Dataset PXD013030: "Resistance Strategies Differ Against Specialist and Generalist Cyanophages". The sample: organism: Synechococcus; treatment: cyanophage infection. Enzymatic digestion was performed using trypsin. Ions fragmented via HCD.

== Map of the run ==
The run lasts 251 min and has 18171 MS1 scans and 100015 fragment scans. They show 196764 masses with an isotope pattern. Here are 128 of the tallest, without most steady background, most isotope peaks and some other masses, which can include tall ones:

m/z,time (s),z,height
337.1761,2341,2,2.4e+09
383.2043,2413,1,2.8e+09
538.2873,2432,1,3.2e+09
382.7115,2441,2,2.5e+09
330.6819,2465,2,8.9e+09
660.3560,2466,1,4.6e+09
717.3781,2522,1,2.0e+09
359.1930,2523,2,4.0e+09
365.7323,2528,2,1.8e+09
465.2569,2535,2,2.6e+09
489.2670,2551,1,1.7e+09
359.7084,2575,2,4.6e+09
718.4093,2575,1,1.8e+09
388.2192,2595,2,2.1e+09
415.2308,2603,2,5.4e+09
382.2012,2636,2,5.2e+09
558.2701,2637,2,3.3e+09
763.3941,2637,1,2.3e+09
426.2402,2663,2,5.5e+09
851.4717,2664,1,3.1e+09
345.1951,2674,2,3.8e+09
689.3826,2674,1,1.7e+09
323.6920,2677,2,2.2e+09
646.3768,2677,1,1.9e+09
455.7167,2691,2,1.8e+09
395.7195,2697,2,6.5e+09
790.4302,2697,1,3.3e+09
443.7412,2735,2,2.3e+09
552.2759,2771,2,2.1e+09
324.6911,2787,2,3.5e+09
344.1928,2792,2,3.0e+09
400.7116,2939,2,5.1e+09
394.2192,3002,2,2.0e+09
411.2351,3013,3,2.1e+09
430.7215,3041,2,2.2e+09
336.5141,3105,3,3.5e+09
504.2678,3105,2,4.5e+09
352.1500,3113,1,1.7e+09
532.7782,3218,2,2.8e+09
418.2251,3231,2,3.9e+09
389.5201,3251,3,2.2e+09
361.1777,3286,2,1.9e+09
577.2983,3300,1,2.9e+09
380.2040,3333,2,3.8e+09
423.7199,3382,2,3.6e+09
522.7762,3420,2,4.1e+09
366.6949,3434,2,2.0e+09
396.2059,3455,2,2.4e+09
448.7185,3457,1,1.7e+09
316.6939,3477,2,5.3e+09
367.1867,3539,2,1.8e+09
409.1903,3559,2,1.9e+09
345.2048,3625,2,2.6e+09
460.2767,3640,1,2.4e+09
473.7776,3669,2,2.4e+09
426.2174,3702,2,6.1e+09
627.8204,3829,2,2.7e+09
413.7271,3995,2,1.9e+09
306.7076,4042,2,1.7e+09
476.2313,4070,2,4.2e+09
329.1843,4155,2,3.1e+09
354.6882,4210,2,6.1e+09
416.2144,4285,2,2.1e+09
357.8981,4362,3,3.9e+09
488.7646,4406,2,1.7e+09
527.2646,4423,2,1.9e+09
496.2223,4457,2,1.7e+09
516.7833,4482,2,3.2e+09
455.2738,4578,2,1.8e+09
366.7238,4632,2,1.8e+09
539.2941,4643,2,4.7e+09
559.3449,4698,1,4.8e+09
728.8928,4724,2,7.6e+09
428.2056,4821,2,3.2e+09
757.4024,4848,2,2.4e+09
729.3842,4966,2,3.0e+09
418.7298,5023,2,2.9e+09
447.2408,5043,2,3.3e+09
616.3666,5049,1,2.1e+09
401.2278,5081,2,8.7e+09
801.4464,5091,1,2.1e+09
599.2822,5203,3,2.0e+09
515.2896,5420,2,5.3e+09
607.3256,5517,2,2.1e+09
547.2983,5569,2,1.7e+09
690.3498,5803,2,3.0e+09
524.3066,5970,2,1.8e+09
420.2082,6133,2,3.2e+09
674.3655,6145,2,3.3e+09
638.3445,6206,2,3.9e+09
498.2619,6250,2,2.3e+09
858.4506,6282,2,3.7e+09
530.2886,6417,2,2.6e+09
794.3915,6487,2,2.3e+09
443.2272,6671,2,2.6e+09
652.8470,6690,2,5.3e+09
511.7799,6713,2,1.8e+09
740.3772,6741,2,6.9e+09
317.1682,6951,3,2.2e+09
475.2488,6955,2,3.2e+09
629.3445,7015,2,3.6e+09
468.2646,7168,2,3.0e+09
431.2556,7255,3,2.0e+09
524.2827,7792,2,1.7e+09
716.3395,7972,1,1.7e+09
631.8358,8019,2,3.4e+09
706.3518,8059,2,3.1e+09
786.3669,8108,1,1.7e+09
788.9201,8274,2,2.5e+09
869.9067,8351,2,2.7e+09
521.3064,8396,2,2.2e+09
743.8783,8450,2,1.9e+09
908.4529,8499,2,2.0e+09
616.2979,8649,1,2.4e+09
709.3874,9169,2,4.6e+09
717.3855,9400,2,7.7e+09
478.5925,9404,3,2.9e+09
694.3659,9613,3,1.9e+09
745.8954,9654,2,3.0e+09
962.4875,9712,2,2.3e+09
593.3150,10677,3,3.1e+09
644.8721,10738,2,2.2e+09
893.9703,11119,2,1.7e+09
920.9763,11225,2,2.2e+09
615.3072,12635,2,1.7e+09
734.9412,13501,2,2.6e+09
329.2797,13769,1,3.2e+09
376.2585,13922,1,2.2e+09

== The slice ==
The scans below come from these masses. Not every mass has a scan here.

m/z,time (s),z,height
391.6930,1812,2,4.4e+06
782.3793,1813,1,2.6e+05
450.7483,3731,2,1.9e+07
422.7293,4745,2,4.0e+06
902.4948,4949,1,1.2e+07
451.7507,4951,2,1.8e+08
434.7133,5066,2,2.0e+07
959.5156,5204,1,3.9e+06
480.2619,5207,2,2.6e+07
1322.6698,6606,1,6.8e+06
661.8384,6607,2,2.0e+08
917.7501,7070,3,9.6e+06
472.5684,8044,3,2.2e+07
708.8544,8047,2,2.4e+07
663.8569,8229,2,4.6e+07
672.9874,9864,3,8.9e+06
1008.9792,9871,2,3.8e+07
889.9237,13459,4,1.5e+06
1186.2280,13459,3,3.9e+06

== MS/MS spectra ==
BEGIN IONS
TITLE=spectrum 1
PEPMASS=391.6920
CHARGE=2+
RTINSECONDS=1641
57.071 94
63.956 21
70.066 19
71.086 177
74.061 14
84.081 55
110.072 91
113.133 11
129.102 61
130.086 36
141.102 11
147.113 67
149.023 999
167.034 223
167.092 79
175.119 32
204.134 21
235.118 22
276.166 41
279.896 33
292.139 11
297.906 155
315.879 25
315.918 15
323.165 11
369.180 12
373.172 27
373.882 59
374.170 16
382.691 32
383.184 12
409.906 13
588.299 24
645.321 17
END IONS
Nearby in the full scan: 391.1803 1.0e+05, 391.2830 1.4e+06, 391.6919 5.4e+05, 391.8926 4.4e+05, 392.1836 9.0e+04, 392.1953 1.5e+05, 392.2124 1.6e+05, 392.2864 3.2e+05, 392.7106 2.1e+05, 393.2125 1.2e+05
Call: HPNTEGK, probability 0.90
Ions assigned:
110.07	immonium H
147.11	y1
129.10	y1-H2O
84.08	immonium K-NH3
130.09	y1-NH3
382.69	p-H2O++
235.12	b2
204.13	y2
70.07	immonium P
645.32	y6
74.06	immonium T
383.18	p-NH3++
323.17	y6++

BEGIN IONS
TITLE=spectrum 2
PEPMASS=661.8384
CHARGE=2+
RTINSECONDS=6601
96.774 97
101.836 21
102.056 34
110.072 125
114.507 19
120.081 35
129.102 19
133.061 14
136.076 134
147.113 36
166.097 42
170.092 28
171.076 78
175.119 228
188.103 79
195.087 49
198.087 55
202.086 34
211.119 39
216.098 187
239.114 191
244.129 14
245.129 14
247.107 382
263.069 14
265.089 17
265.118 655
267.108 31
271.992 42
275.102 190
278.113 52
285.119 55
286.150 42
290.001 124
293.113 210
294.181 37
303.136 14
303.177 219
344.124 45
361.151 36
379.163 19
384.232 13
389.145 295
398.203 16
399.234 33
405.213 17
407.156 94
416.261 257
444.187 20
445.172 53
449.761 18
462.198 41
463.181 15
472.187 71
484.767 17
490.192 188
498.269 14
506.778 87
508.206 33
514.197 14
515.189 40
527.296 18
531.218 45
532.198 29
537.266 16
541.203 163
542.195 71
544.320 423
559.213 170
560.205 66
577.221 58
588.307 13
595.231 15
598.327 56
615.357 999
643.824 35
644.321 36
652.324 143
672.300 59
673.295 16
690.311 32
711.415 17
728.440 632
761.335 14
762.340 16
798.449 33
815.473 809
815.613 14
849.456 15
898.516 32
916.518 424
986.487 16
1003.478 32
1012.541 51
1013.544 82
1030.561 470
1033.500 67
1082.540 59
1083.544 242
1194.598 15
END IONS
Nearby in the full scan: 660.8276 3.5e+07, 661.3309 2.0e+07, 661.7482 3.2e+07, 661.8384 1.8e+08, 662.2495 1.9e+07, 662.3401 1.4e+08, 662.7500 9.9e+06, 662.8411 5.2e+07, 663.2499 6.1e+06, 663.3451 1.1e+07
Call: EYNTSLAQLQR, probability 0.99
Ions assigned:
615.36	y5
815.47	y7
265.12	a2
728.44	y6
1030.56	y9
916.52	y8
544.32	y4
389.15	b3-H2O
416.26	y3
175.12	y1
303.18	y2
293.11	b2
275.10	b2-H2O
490.19	b4-H2O
216.10	int(NT)
136.08	immonium Y
407.16	b3
506.78	y9-H2O++
1013.54	y9-NH3
188.10	int(NT-CO)
577.22	b5-H2O
598.33	y5-NH3
198.09	int(NT-H2O)
278.11	int(YN)
286.15	y2-NH3
102.06	a1
399.23	y3-NH3
508.21	b4
798.45	y7-NH3
898.52	y8-H2O
1003.48	b9-NH3
690.31	b6-H2O
379.16	a3
527.30	y4-NH3
449.76	y8-H2O++
711.42	y6-NH3
595.23	b5
588.31	y10-H2O++

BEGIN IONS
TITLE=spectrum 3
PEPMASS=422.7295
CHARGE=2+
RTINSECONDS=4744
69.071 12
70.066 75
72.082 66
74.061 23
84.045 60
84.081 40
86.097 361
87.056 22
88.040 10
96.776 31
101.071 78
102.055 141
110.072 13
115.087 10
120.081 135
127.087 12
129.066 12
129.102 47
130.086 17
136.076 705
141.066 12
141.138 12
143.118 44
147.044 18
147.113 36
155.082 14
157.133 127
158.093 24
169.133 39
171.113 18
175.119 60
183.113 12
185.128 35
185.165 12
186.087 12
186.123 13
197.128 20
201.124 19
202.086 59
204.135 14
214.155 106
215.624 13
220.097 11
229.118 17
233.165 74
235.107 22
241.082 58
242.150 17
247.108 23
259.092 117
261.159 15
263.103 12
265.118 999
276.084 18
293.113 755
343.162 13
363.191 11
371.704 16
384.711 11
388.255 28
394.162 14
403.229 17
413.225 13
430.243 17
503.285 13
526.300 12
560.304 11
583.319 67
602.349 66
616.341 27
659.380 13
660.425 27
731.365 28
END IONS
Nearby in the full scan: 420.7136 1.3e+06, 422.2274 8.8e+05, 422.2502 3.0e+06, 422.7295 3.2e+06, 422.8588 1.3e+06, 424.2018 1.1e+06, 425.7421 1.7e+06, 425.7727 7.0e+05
Call: IDNVLDR, probability 0.45
Ions assigned:
86.10	immonium L/I
72.08	immonium V
175.12	y1
731.37	y6
616.34	y5
158.09	y1-NH3
87.06	immonium N
201.12	a2
229.12	b2
403.23	y3
343.16	b3
88.04	immonium D

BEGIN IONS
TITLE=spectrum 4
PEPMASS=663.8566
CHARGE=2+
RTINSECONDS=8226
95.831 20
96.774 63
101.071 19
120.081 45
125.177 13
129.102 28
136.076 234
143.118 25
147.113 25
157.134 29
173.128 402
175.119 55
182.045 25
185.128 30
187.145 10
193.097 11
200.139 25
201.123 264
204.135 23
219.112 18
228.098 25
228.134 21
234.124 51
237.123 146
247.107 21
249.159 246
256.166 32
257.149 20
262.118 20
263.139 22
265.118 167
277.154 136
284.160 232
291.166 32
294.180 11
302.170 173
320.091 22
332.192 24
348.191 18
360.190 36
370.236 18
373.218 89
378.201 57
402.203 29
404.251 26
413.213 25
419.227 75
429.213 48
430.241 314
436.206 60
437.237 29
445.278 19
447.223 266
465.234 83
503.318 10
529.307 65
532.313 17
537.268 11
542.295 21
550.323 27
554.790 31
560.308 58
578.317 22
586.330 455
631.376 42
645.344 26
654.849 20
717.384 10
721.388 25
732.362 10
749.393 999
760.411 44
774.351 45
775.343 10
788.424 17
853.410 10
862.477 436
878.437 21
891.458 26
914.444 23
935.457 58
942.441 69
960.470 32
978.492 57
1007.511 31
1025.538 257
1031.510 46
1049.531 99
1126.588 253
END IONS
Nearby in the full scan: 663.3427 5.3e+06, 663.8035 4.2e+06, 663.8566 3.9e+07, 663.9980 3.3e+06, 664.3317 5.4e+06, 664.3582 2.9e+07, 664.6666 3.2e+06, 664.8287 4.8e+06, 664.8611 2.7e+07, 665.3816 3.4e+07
Call: SLTYIYGVGPTR, probability 0.99
Ions assigned:
749.39	y7
586.33	y6
862.48	y8
173.13	a2
430.24	y4
447.22	b4-H2O
201.12	b2
1025.54	y9
1126.59	y10
249.16	int(YI-CO)
136.08	immonium Y
284.16	b3-H2O
302.17	b3
265.12	int(TY)
237.12	int(TY-CO)
277.15	int(YI)
373.22	y3
465.23	b4
529.31	y5
560.31	b5-H2O
378.20	int(LTY)
175.12	y1
360.19	int(LTY-H2O)
554.79	y10-H2O++
437.24	a4
550.32	a5
413.21	y4-NH3
578.32	b5
247.11	int(TY-H2O)
654.85	p-H2O++
732.36	y7-NH3

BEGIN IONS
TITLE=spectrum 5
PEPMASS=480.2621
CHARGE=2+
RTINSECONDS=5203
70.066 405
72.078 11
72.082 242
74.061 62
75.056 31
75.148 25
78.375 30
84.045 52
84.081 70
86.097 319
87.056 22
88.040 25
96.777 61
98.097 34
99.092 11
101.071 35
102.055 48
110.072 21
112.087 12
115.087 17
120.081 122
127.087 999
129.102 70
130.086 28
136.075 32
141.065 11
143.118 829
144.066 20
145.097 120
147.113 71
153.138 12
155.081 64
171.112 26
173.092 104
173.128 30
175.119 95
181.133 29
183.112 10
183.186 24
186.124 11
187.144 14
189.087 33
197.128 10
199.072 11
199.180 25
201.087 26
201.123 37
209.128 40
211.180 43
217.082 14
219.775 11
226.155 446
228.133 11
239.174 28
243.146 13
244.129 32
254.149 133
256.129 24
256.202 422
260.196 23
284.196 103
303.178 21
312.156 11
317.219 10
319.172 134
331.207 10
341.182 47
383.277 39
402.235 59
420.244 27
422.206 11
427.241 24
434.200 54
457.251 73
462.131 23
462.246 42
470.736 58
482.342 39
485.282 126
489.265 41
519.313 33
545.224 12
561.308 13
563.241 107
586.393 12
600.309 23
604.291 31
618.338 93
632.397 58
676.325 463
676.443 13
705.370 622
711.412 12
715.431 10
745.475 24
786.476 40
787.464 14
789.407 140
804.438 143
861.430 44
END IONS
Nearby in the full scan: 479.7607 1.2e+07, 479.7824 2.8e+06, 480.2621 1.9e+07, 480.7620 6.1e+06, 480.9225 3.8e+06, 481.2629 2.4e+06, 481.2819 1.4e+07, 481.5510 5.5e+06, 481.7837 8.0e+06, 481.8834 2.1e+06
Call: (cam)-ILLEDGSR, probability 0.90
Ions assigned:
143.12	a1
676.33	y6
256.20	a2
86.10	immonium L/I
789.41	y7
319.17	y3
563.24	y5
284.20	b2
175.12	y1
434.20	y4
84.05	immonium E-H2O
102.06	immonium E
171.11	b1
88.04	immonium D
112.09	immonium R-NH3

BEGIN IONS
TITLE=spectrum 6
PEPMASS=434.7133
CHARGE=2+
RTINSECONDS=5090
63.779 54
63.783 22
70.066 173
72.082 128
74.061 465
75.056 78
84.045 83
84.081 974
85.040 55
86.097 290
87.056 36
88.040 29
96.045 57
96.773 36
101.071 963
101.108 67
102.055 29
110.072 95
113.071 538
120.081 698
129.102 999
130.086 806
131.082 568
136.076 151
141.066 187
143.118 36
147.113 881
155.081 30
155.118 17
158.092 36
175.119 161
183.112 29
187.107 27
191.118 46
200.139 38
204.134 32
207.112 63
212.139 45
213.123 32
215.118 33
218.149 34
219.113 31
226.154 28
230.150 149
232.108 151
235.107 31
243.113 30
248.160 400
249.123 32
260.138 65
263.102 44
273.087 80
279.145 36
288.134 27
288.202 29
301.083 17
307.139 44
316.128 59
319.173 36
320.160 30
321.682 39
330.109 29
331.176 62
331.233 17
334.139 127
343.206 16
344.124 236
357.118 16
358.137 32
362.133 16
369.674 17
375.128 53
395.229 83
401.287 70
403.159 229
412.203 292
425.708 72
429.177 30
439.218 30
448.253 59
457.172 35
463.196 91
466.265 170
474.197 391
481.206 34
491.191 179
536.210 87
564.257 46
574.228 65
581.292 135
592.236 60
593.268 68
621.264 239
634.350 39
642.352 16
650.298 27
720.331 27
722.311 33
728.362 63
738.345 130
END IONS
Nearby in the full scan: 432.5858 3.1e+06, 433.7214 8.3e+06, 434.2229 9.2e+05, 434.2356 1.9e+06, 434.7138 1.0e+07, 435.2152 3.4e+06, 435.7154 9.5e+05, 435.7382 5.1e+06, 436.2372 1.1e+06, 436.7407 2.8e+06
Call: none found

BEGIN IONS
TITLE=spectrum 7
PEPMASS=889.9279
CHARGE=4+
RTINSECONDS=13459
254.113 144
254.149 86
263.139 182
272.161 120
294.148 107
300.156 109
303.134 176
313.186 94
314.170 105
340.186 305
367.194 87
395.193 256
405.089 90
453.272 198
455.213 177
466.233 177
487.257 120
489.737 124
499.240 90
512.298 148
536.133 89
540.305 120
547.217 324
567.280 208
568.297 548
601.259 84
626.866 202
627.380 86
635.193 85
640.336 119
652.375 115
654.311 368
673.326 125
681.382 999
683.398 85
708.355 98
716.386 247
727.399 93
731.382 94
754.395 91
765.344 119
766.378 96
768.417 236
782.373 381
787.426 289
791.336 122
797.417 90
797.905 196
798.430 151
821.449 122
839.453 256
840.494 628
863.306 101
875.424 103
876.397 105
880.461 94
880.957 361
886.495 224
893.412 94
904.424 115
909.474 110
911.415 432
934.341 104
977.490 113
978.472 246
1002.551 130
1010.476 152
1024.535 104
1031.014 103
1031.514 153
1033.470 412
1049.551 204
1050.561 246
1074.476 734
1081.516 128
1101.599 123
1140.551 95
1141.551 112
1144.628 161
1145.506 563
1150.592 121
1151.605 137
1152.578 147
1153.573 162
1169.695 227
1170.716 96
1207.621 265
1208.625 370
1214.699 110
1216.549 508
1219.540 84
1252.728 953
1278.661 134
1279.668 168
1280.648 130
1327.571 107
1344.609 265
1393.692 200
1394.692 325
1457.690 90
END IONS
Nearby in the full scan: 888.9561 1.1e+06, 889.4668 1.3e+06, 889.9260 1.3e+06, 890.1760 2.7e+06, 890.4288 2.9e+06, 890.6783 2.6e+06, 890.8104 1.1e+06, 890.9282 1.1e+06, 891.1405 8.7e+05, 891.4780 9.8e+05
Call: LDPELLSAGQETC(cam)EAATLEALQAAYEQSTATM(ox)K, probability 0.90
Ions assigned:
681.38	b6
1074.48	y9
1145.51	y10
568.30	b5
1216.55	y11
911.42	y8
782.37	y7
654.31	y6
1394.69	y13-CH4SO iso1
340.19	int(PEL)
1344.61	y12
395.19	y3
839.45	b8
768.42	b7
567.28	y5
1393.69	y13-CH4SO
453.27	int(PELL)
466.23	y4
455.21	b4
1153.57	b11
1010.48	y9-CH4SO
1081.52	y10-CH4SO
821.45	b8-H2O
540.31	a5
272.16	int(LSA)
765.34	y7-NH3
1327.57	y12-NH3
294.15	y2
314.17	int(LEA)
1024.54	b10
893.41	y8-H2O
313.19	int(ALQ)
1457.69	y13
254.15	int(LSA-H2O)

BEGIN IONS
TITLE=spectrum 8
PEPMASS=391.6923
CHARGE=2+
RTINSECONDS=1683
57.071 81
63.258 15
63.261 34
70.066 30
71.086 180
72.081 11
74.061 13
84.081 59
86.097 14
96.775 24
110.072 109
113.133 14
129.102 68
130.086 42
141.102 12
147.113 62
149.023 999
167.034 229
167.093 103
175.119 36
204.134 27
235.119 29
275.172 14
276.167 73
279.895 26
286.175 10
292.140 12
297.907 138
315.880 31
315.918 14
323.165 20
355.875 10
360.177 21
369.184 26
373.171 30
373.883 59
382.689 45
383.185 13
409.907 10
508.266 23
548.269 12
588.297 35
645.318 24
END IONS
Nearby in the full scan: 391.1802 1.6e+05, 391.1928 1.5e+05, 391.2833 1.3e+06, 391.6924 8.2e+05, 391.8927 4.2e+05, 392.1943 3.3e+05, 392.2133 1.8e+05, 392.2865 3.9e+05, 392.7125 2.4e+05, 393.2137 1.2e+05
Same precursor as scan 1. The peaks in common include that scan's b2, y1, y2, y6 and y6++.
Call: HPNTEGK, probability 0.90
Ions assigned:
110.07	immonium H
129.10	y1-H2O
147.11	y1
84.08	immonium K-NH3
382.69	p-H2O++
130.09	y1-NH3
70.07	immonium P
235.12	b2
204.13	y2
645.32	y6
323.17	y6++
74.06	immonium T
383.19	p-NH3++
548.27	y5

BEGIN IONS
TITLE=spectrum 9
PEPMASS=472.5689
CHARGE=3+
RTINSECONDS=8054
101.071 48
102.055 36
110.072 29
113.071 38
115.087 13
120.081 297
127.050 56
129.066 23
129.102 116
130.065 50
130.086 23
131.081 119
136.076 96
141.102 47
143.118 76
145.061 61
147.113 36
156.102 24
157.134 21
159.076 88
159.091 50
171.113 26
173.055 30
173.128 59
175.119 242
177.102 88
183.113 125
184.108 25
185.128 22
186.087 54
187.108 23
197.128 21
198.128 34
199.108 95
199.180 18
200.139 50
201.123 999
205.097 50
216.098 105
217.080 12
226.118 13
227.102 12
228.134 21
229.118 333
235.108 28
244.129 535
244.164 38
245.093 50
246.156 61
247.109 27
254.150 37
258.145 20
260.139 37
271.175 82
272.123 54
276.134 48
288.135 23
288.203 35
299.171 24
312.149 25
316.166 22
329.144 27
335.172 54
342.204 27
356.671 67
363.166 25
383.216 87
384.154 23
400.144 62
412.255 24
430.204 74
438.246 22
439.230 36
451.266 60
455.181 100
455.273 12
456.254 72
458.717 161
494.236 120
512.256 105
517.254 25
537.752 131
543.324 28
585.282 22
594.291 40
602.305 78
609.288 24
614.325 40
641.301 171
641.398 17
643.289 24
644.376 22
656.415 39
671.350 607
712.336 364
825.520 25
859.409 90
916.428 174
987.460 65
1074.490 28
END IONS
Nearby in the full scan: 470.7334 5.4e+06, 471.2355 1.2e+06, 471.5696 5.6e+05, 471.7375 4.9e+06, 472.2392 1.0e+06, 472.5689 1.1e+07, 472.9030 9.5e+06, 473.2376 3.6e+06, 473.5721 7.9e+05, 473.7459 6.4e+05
Call: DLLSAGFAEEHAR, probability 0.99
Ions assigned:
201.12	a2
712.34	y6
229.12	b2
120.08	immonium F
175.12	y1
916.43	y8
641.30	y5
458.72	y8++
537.75	y10++
494.24	y9++
131.08	int(SA-CO)
216.10	int(SAG)
512.26	y4
859.41	y7
159.08	int(SA)
177.10	int(GF-CO)
383.22	y3
430.20	y7++
356.67	y6++
987.46	y9
246.16	y2
205.10	int(GF)
276.13	int(AGF)
101.07	int(AG-CO)
594.29	y11++
102.06	immonium E
110.07	immonium H
1074.49	y10
342.20	b3
363.17	int(SAGF)
312.15	y5-H2O++
129.07	int(AG)
585.28	y11-H2O++

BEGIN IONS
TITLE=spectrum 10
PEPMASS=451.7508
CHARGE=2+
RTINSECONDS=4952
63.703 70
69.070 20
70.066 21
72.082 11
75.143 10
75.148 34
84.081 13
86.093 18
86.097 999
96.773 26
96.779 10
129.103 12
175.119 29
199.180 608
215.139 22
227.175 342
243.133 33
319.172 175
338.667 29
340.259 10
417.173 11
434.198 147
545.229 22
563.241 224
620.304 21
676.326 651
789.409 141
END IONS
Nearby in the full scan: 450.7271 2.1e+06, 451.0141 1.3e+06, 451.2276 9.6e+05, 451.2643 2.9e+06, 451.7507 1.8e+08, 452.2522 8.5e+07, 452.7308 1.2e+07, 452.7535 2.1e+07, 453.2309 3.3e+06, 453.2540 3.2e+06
Compared with scan 5, this peptide measures about 57.02 Da lighter. The peaks in common include scan 5's y1, y3, y4, y5, y6 and y7. Moved by the same mass: scan 5's b2 to 227.18.
Call: ILLEDGSR, probability 0.99
Ions assigned:
86.10	immonium L/I
676.33	y6
199.18	a2
227.18	b2
563.24	y5
319.17	y3
434.20	y4
789.41	y7
243.13	int(LE)
338.67	y6++
175.12	y1
215.14	int(LE-CO)
545.23	y5-H2O
417.17	y4-NH3
340.26	b3

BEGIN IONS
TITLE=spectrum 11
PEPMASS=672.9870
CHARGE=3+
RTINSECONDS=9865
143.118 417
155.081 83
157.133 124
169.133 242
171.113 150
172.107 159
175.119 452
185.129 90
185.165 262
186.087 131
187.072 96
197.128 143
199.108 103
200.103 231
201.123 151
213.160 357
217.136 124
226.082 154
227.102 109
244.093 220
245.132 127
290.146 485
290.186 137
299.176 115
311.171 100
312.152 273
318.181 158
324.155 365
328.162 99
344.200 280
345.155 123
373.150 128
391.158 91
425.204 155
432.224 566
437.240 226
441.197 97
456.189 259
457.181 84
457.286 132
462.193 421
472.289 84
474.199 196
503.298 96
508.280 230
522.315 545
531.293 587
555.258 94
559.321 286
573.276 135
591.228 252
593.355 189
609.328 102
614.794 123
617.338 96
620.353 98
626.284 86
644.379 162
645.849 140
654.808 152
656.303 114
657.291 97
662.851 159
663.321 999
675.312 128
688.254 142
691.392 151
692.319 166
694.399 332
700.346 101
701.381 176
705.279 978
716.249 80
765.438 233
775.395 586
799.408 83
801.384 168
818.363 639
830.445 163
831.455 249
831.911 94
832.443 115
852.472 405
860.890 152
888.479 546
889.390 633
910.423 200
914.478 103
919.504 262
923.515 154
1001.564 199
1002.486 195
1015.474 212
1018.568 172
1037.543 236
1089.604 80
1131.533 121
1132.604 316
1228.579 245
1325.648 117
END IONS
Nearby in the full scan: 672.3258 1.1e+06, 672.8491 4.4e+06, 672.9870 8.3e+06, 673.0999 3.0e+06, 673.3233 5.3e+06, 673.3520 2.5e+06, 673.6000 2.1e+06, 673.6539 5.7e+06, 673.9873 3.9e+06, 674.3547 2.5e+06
Call: ENFTVTPPEIALNEGDDR, probability 0.99
Ions assigned:
663.32	y12++
705.28	y6
818.36	y7
889.39	y8
290.15	y2
175.12	y1
462.19	y4
324.16	int(PPE)
1228.58	y11
437.24	int(PPEI)
244.09	b2
1015.47	b9
474.20	b4-H2O
1002.49	y9
692.32	b6
425.20	int(TPPE)
226.08	b2-H2O
654.81	y12-NH3++
688.25	y6-NH3
373.15	b3-H2O
614.79	y11++
1131.53	y10
1325.65	y12
391.16	b3

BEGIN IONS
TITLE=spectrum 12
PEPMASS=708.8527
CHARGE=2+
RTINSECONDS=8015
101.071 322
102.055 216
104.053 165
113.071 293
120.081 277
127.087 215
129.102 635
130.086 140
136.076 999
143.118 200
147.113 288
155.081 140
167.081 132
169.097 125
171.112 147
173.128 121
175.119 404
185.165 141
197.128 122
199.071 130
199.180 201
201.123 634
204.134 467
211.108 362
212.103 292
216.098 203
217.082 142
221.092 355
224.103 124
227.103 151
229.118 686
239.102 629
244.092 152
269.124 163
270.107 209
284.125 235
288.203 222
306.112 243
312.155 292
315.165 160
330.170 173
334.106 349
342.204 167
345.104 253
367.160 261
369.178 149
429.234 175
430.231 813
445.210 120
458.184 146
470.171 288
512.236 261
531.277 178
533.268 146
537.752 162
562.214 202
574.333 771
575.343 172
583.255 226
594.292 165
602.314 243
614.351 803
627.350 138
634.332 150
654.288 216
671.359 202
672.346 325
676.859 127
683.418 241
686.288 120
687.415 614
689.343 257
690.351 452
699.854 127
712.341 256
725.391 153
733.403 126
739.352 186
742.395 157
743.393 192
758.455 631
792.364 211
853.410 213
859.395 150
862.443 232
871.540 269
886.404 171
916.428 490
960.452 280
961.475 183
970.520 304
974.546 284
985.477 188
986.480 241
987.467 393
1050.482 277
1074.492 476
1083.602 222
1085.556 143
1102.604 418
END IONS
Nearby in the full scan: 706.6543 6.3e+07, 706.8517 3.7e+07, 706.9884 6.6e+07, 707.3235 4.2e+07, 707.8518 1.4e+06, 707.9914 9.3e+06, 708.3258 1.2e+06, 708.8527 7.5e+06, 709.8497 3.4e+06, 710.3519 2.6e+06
Call: DLLSAGFAEEHAR picked at isotope +1, probability 0.99
Ions assigned:
229.12	b2
201.12	a2
916.43	y8
1074.49	y10
175.12	y1
987.47	y9
211.11	b2-H2O
120.08	immonium F
712.34	y6
102.06	immonium E
429.23	b4
342.20	b3
594.29	y11++
537.75	y10++
859.40	y7

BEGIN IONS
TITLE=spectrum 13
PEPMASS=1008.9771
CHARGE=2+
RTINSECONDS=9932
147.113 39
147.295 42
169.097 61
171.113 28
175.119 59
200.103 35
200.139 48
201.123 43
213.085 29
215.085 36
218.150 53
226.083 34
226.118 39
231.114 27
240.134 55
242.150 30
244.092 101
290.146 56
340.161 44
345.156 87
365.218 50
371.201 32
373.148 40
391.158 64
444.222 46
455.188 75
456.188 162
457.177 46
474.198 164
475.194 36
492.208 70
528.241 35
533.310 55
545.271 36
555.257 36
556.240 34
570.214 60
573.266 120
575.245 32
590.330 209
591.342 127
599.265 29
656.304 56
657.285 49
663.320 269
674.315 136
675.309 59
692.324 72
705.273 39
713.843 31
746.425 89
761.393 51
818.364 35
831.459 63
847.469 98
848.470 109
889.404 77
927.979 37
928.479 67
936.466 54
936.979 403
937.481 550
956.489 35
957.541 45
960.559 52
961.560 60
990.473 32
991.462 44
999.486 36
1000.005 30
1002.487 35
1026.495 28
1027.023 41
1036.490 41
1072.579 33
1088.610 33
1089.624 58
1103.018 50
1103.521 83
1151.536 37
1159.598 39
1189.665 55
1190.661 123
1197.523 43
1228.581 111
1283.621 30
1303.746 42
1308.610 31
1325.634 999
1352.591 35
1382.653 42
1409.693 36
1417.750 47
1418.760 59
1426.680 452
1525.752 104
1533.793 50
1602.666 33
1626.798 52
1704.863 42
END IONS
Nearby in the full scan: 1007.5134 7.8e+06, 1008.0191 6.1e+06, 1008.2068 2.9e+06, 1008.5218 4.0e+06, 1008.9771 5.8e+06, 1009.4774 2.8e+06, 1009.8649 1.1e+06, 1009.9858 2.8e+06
Same neutral mass as scan 11, at another charge. The peaks in common include scan 11's y2, y6, y7, y8, y9, y11, y12 and y12++.
Call: ENFTVTPPEIALNEGDDR, probability 0.99
Ions assigned:
1325.63	y12
1426.68	y13
663.32	y12++
474.20	b4-H2O
674.32	b6-H2O
573.27	b5-H2O
1228.58	y11
1525.75	y14
244.09	b2
889.40	y8
692.32	b6
492.21	b4
391.16	b3
175.12	y1
290.15	y2
1626.80	y15
201.12	int(TV)
373.15	b3-H2O
705.27	y6
1409.69	b13-NH3
818.36	y7
1002.49	y9
226.08	b2-H2O
1308.61	y12-NH3
713.84	y13++

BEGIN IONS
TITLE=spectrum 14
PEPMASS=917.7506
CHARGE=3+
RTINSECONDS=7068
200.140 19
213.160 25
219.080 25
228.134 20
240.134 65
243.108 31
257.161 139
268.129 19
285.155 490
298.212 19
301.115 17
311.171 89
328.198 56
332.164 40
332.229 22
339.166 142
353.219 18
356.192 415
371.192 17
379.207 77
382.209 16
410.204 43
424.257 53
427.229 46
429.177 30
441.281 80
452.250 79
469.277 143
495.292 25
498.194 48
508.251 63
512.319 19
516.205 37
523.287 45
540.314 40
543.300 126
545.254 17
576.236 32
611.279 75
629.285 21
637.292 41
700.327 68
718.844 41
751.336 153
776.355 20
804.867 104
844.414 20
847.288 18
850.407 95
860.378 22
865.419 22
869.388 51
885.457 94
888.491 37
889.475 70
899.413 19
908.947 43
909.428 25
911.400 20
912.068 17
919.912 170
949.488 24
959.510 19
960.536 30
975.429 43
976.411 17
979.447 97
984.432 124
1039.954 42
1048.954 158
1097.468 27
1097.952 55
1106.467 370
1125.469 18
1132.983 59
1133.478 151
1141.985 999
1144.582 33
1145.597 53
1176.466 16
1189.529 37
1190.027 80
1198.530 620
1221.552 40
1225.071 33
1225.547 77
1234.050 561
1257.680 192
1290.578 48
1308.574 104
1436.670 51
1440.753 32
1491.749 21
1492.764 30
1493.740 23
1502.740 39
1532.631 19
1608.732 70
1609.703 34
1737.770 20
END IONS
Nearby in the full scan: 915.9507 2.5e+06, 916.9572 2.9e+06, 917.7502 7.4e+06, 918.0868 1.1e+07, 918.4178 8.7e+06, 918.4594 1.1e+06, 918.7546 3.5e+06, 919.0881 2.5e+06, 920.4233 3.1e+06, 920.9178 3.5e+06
Call: GNIAIADEETEGDKSNQEVNEEGFR, probability 0.98
Ions assigned:
1141.99	y20++
1198.53	y21++
1234.05	y22++
285.16	b3
356.19	b4
1106.47	y19++
919.91	y16++
1048.95	y18++
751.34	y6
1133.48	y20-NH3++
469.28	b5
339.17	b4-NH3
257.16	a3
984.43	y17++
1308.57	y11
804.87	y14++
979.45	y8
850.41	y7
1190.03	y21-H2O++ iso1
441.28	a5
452.25	b5-NH3
379.21	y3
611.28	y10++
1608.73	y14
508.25	y4
1132.98	y20-H2O++
328.20	a4
1097.95	y19-NH3++
869.39	y15++
1436.67	y12
1290.58	y23++
523.29	b6-NH3
975.43	y17-H2O++
1039.95	y18-H2O++
637.29	y5
718.84	y12++
1221.55	y10
540.31	b6
1189.53	y21-H2O++
243.11	int(NQ)
1097.47	y19-H2O++
860.38	y15-H2O++
776.36	y13++
911.40	y16-NH3++
1737.77	y15
228.13	int(NI)
298.21	int(IAI)
200.14	int(NI-CO)
512.32	a6
268.13	b3-NH3
371.19	int(AIAD)
912.07	p-NH3+++
545.25	y9-H2O++

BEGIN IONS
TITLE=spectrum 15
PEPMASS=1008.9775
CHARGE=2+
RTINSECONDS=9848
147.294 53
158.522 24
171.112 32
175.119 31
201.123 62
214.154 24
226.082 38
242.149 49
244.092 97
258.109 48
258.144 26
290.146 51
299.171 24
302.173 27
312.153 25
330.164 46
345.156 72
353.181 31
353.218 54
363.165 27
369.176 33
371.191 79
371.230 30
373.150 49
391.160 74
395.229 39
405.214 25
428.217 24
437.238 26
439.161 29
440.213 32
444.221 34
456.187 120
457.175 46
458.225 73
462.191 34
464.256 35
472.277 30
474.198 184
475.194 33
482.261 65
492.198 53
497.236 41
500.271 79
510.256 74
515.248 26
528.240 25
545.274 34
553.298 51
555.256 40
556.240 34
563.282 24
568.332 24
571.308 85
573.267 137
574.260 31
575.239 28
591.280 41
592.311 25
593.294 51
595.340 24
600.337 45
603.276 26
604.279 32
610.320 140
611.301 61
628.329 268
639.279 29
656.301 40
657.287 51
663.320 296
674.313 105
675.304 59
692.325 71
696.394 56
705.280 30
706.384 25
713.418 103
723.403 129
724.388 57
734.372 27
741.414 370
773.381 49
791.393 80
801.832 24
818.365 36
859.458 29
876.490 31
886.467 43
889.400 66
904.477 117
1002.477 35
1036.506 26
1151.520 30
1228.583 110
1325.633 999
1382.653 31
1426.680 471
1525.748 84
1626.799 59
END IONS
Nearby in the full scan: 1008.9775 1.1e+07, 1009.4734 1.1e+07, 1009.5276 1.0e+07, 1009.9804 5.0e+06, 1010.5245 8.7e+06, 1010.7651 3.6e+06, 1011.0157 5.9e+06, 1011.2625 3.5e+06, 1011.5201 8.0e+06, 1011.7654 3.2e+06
The same precursor as scan 13. Recurring here: scan 13's y8, y9, y11, y12, y12++, y13, y14 and y15.
Call: ENFTVTPPEIALNEGDDR, probability 0.99
Ions assigned:
1325.63	y12
1426.68	y13
663.32	y12++
474.20	b4-H2O
573.27	b5-H2O
1228.58	y11
674.31	b6-H2O
244.09	b2
1525.75	y14
391.16	b3
692.33	b6
889.40	y8
201.12	int(TV)
1626.80	y15
675.30	b6-NH3
290.15	y2
373.15	b3-H2O
591.28	b5
395.23	int(VTPP)
226.08	b2-H2O
818.37	y7
1002.48	y9
462.19	y4
175.12	y1
705.28	y6
302.17	int(TVT)
363.17	a3
437.24	int(PPEI)
299.17	int(ALN)
428.22	int(ALNE)
563.28	a5

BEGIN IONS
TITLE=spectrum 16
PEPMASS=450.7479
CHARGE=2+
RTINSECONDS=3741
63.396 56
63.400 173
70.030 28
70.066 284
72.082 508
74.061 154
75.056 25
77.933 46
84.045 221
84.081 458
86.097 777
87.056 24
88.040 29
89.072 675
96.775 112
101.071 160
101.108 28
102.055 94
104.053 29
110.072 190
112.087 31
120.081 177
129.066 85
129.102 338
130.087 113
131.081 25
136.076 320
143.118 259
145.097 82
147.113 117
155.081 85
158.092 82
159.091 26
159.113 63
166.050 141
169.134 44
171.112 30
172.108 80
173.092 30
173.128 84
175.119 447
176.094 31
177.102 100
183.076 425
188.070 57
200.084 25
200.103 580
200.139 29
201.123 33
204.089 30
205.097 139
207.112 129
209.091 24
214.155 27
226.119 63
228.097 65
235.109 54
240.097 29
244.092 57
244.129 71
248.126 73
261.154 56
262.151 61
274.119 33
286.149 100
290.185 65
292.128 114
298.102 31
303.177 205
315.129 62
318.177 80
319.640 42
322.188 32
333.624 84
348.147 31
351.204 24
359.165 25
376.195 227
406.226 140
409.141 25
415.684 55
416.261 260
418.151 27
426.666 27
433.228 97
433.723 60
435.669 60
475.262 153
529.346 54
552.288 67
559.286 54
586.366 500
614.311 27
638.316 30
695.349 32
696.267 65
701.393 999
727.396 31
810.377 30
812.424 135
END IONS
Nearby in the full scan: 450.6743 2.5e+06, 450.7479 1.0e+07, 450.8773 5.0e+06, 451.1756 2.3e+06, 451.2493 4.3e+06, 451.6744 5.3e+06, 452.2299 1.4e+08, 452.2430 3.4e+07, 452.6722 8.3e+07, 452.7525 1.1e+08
Call: AQDGLIQR, probability 0.99
Ions assigned:
701.39	y6
86.10	immonium L/I
200.10	b2
586.37	y5
175.12	y1
183.08	b2-NH3
416.26	y3
84.05	immonium Q-NH3
303.18	y2
101.07	immonium Q
406.23	y7-H2O++
812.42	y7-NH3
286.15	y2-NH3
158.09	y1-NH3
172.11	a2
315.13	b3
529.35	y4
112.09	immonium R-NH3
298.10	b3-NH3
88.04	immonium D
351.20	y6++

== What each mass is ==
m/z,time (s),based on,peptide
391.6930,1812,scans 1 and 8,HPNTEGK
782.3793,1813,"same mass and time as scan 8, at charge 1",HPNTEGK
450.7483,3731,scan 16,AQDGLIQR
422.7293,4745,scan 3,IDNVLDR (only a guess)
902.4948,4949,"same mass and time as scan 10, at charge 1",ILLEDGSR
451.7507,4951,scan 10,ILLEDGSR
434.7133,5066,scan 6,unlabelled
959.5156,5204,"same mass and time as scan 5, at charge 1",(cam)-ILLEDGSR
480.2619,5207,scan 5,(cam)-ILLEDGSR
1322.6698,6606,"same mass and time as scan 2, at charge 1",EYNTSLAQLQR
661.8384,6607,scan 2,EYNTSLAQLQR
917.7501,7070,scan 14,GNIAIADEETEGDKSNQEVNEEGFR
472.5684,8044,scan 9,DLLSAGFAEEHAR
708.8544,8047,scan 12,DLLSAGFAEEHAR picked at isotope +1
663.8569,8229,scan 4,SLTYIYGVGPTR
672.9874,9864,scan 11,ENFTVTPPEIALNEGDDR
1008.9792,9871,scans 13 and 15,ENFTVTPPEIALNEGDDR
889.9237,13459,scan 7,LDPELLSAGQETC(cam)EAATLEALQAAYEQSTATM(ox)K
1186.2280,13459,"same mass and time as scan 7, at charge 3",LDPELLSAGQETC(cam)EAATLEALQAAYEQSTATM(ox)K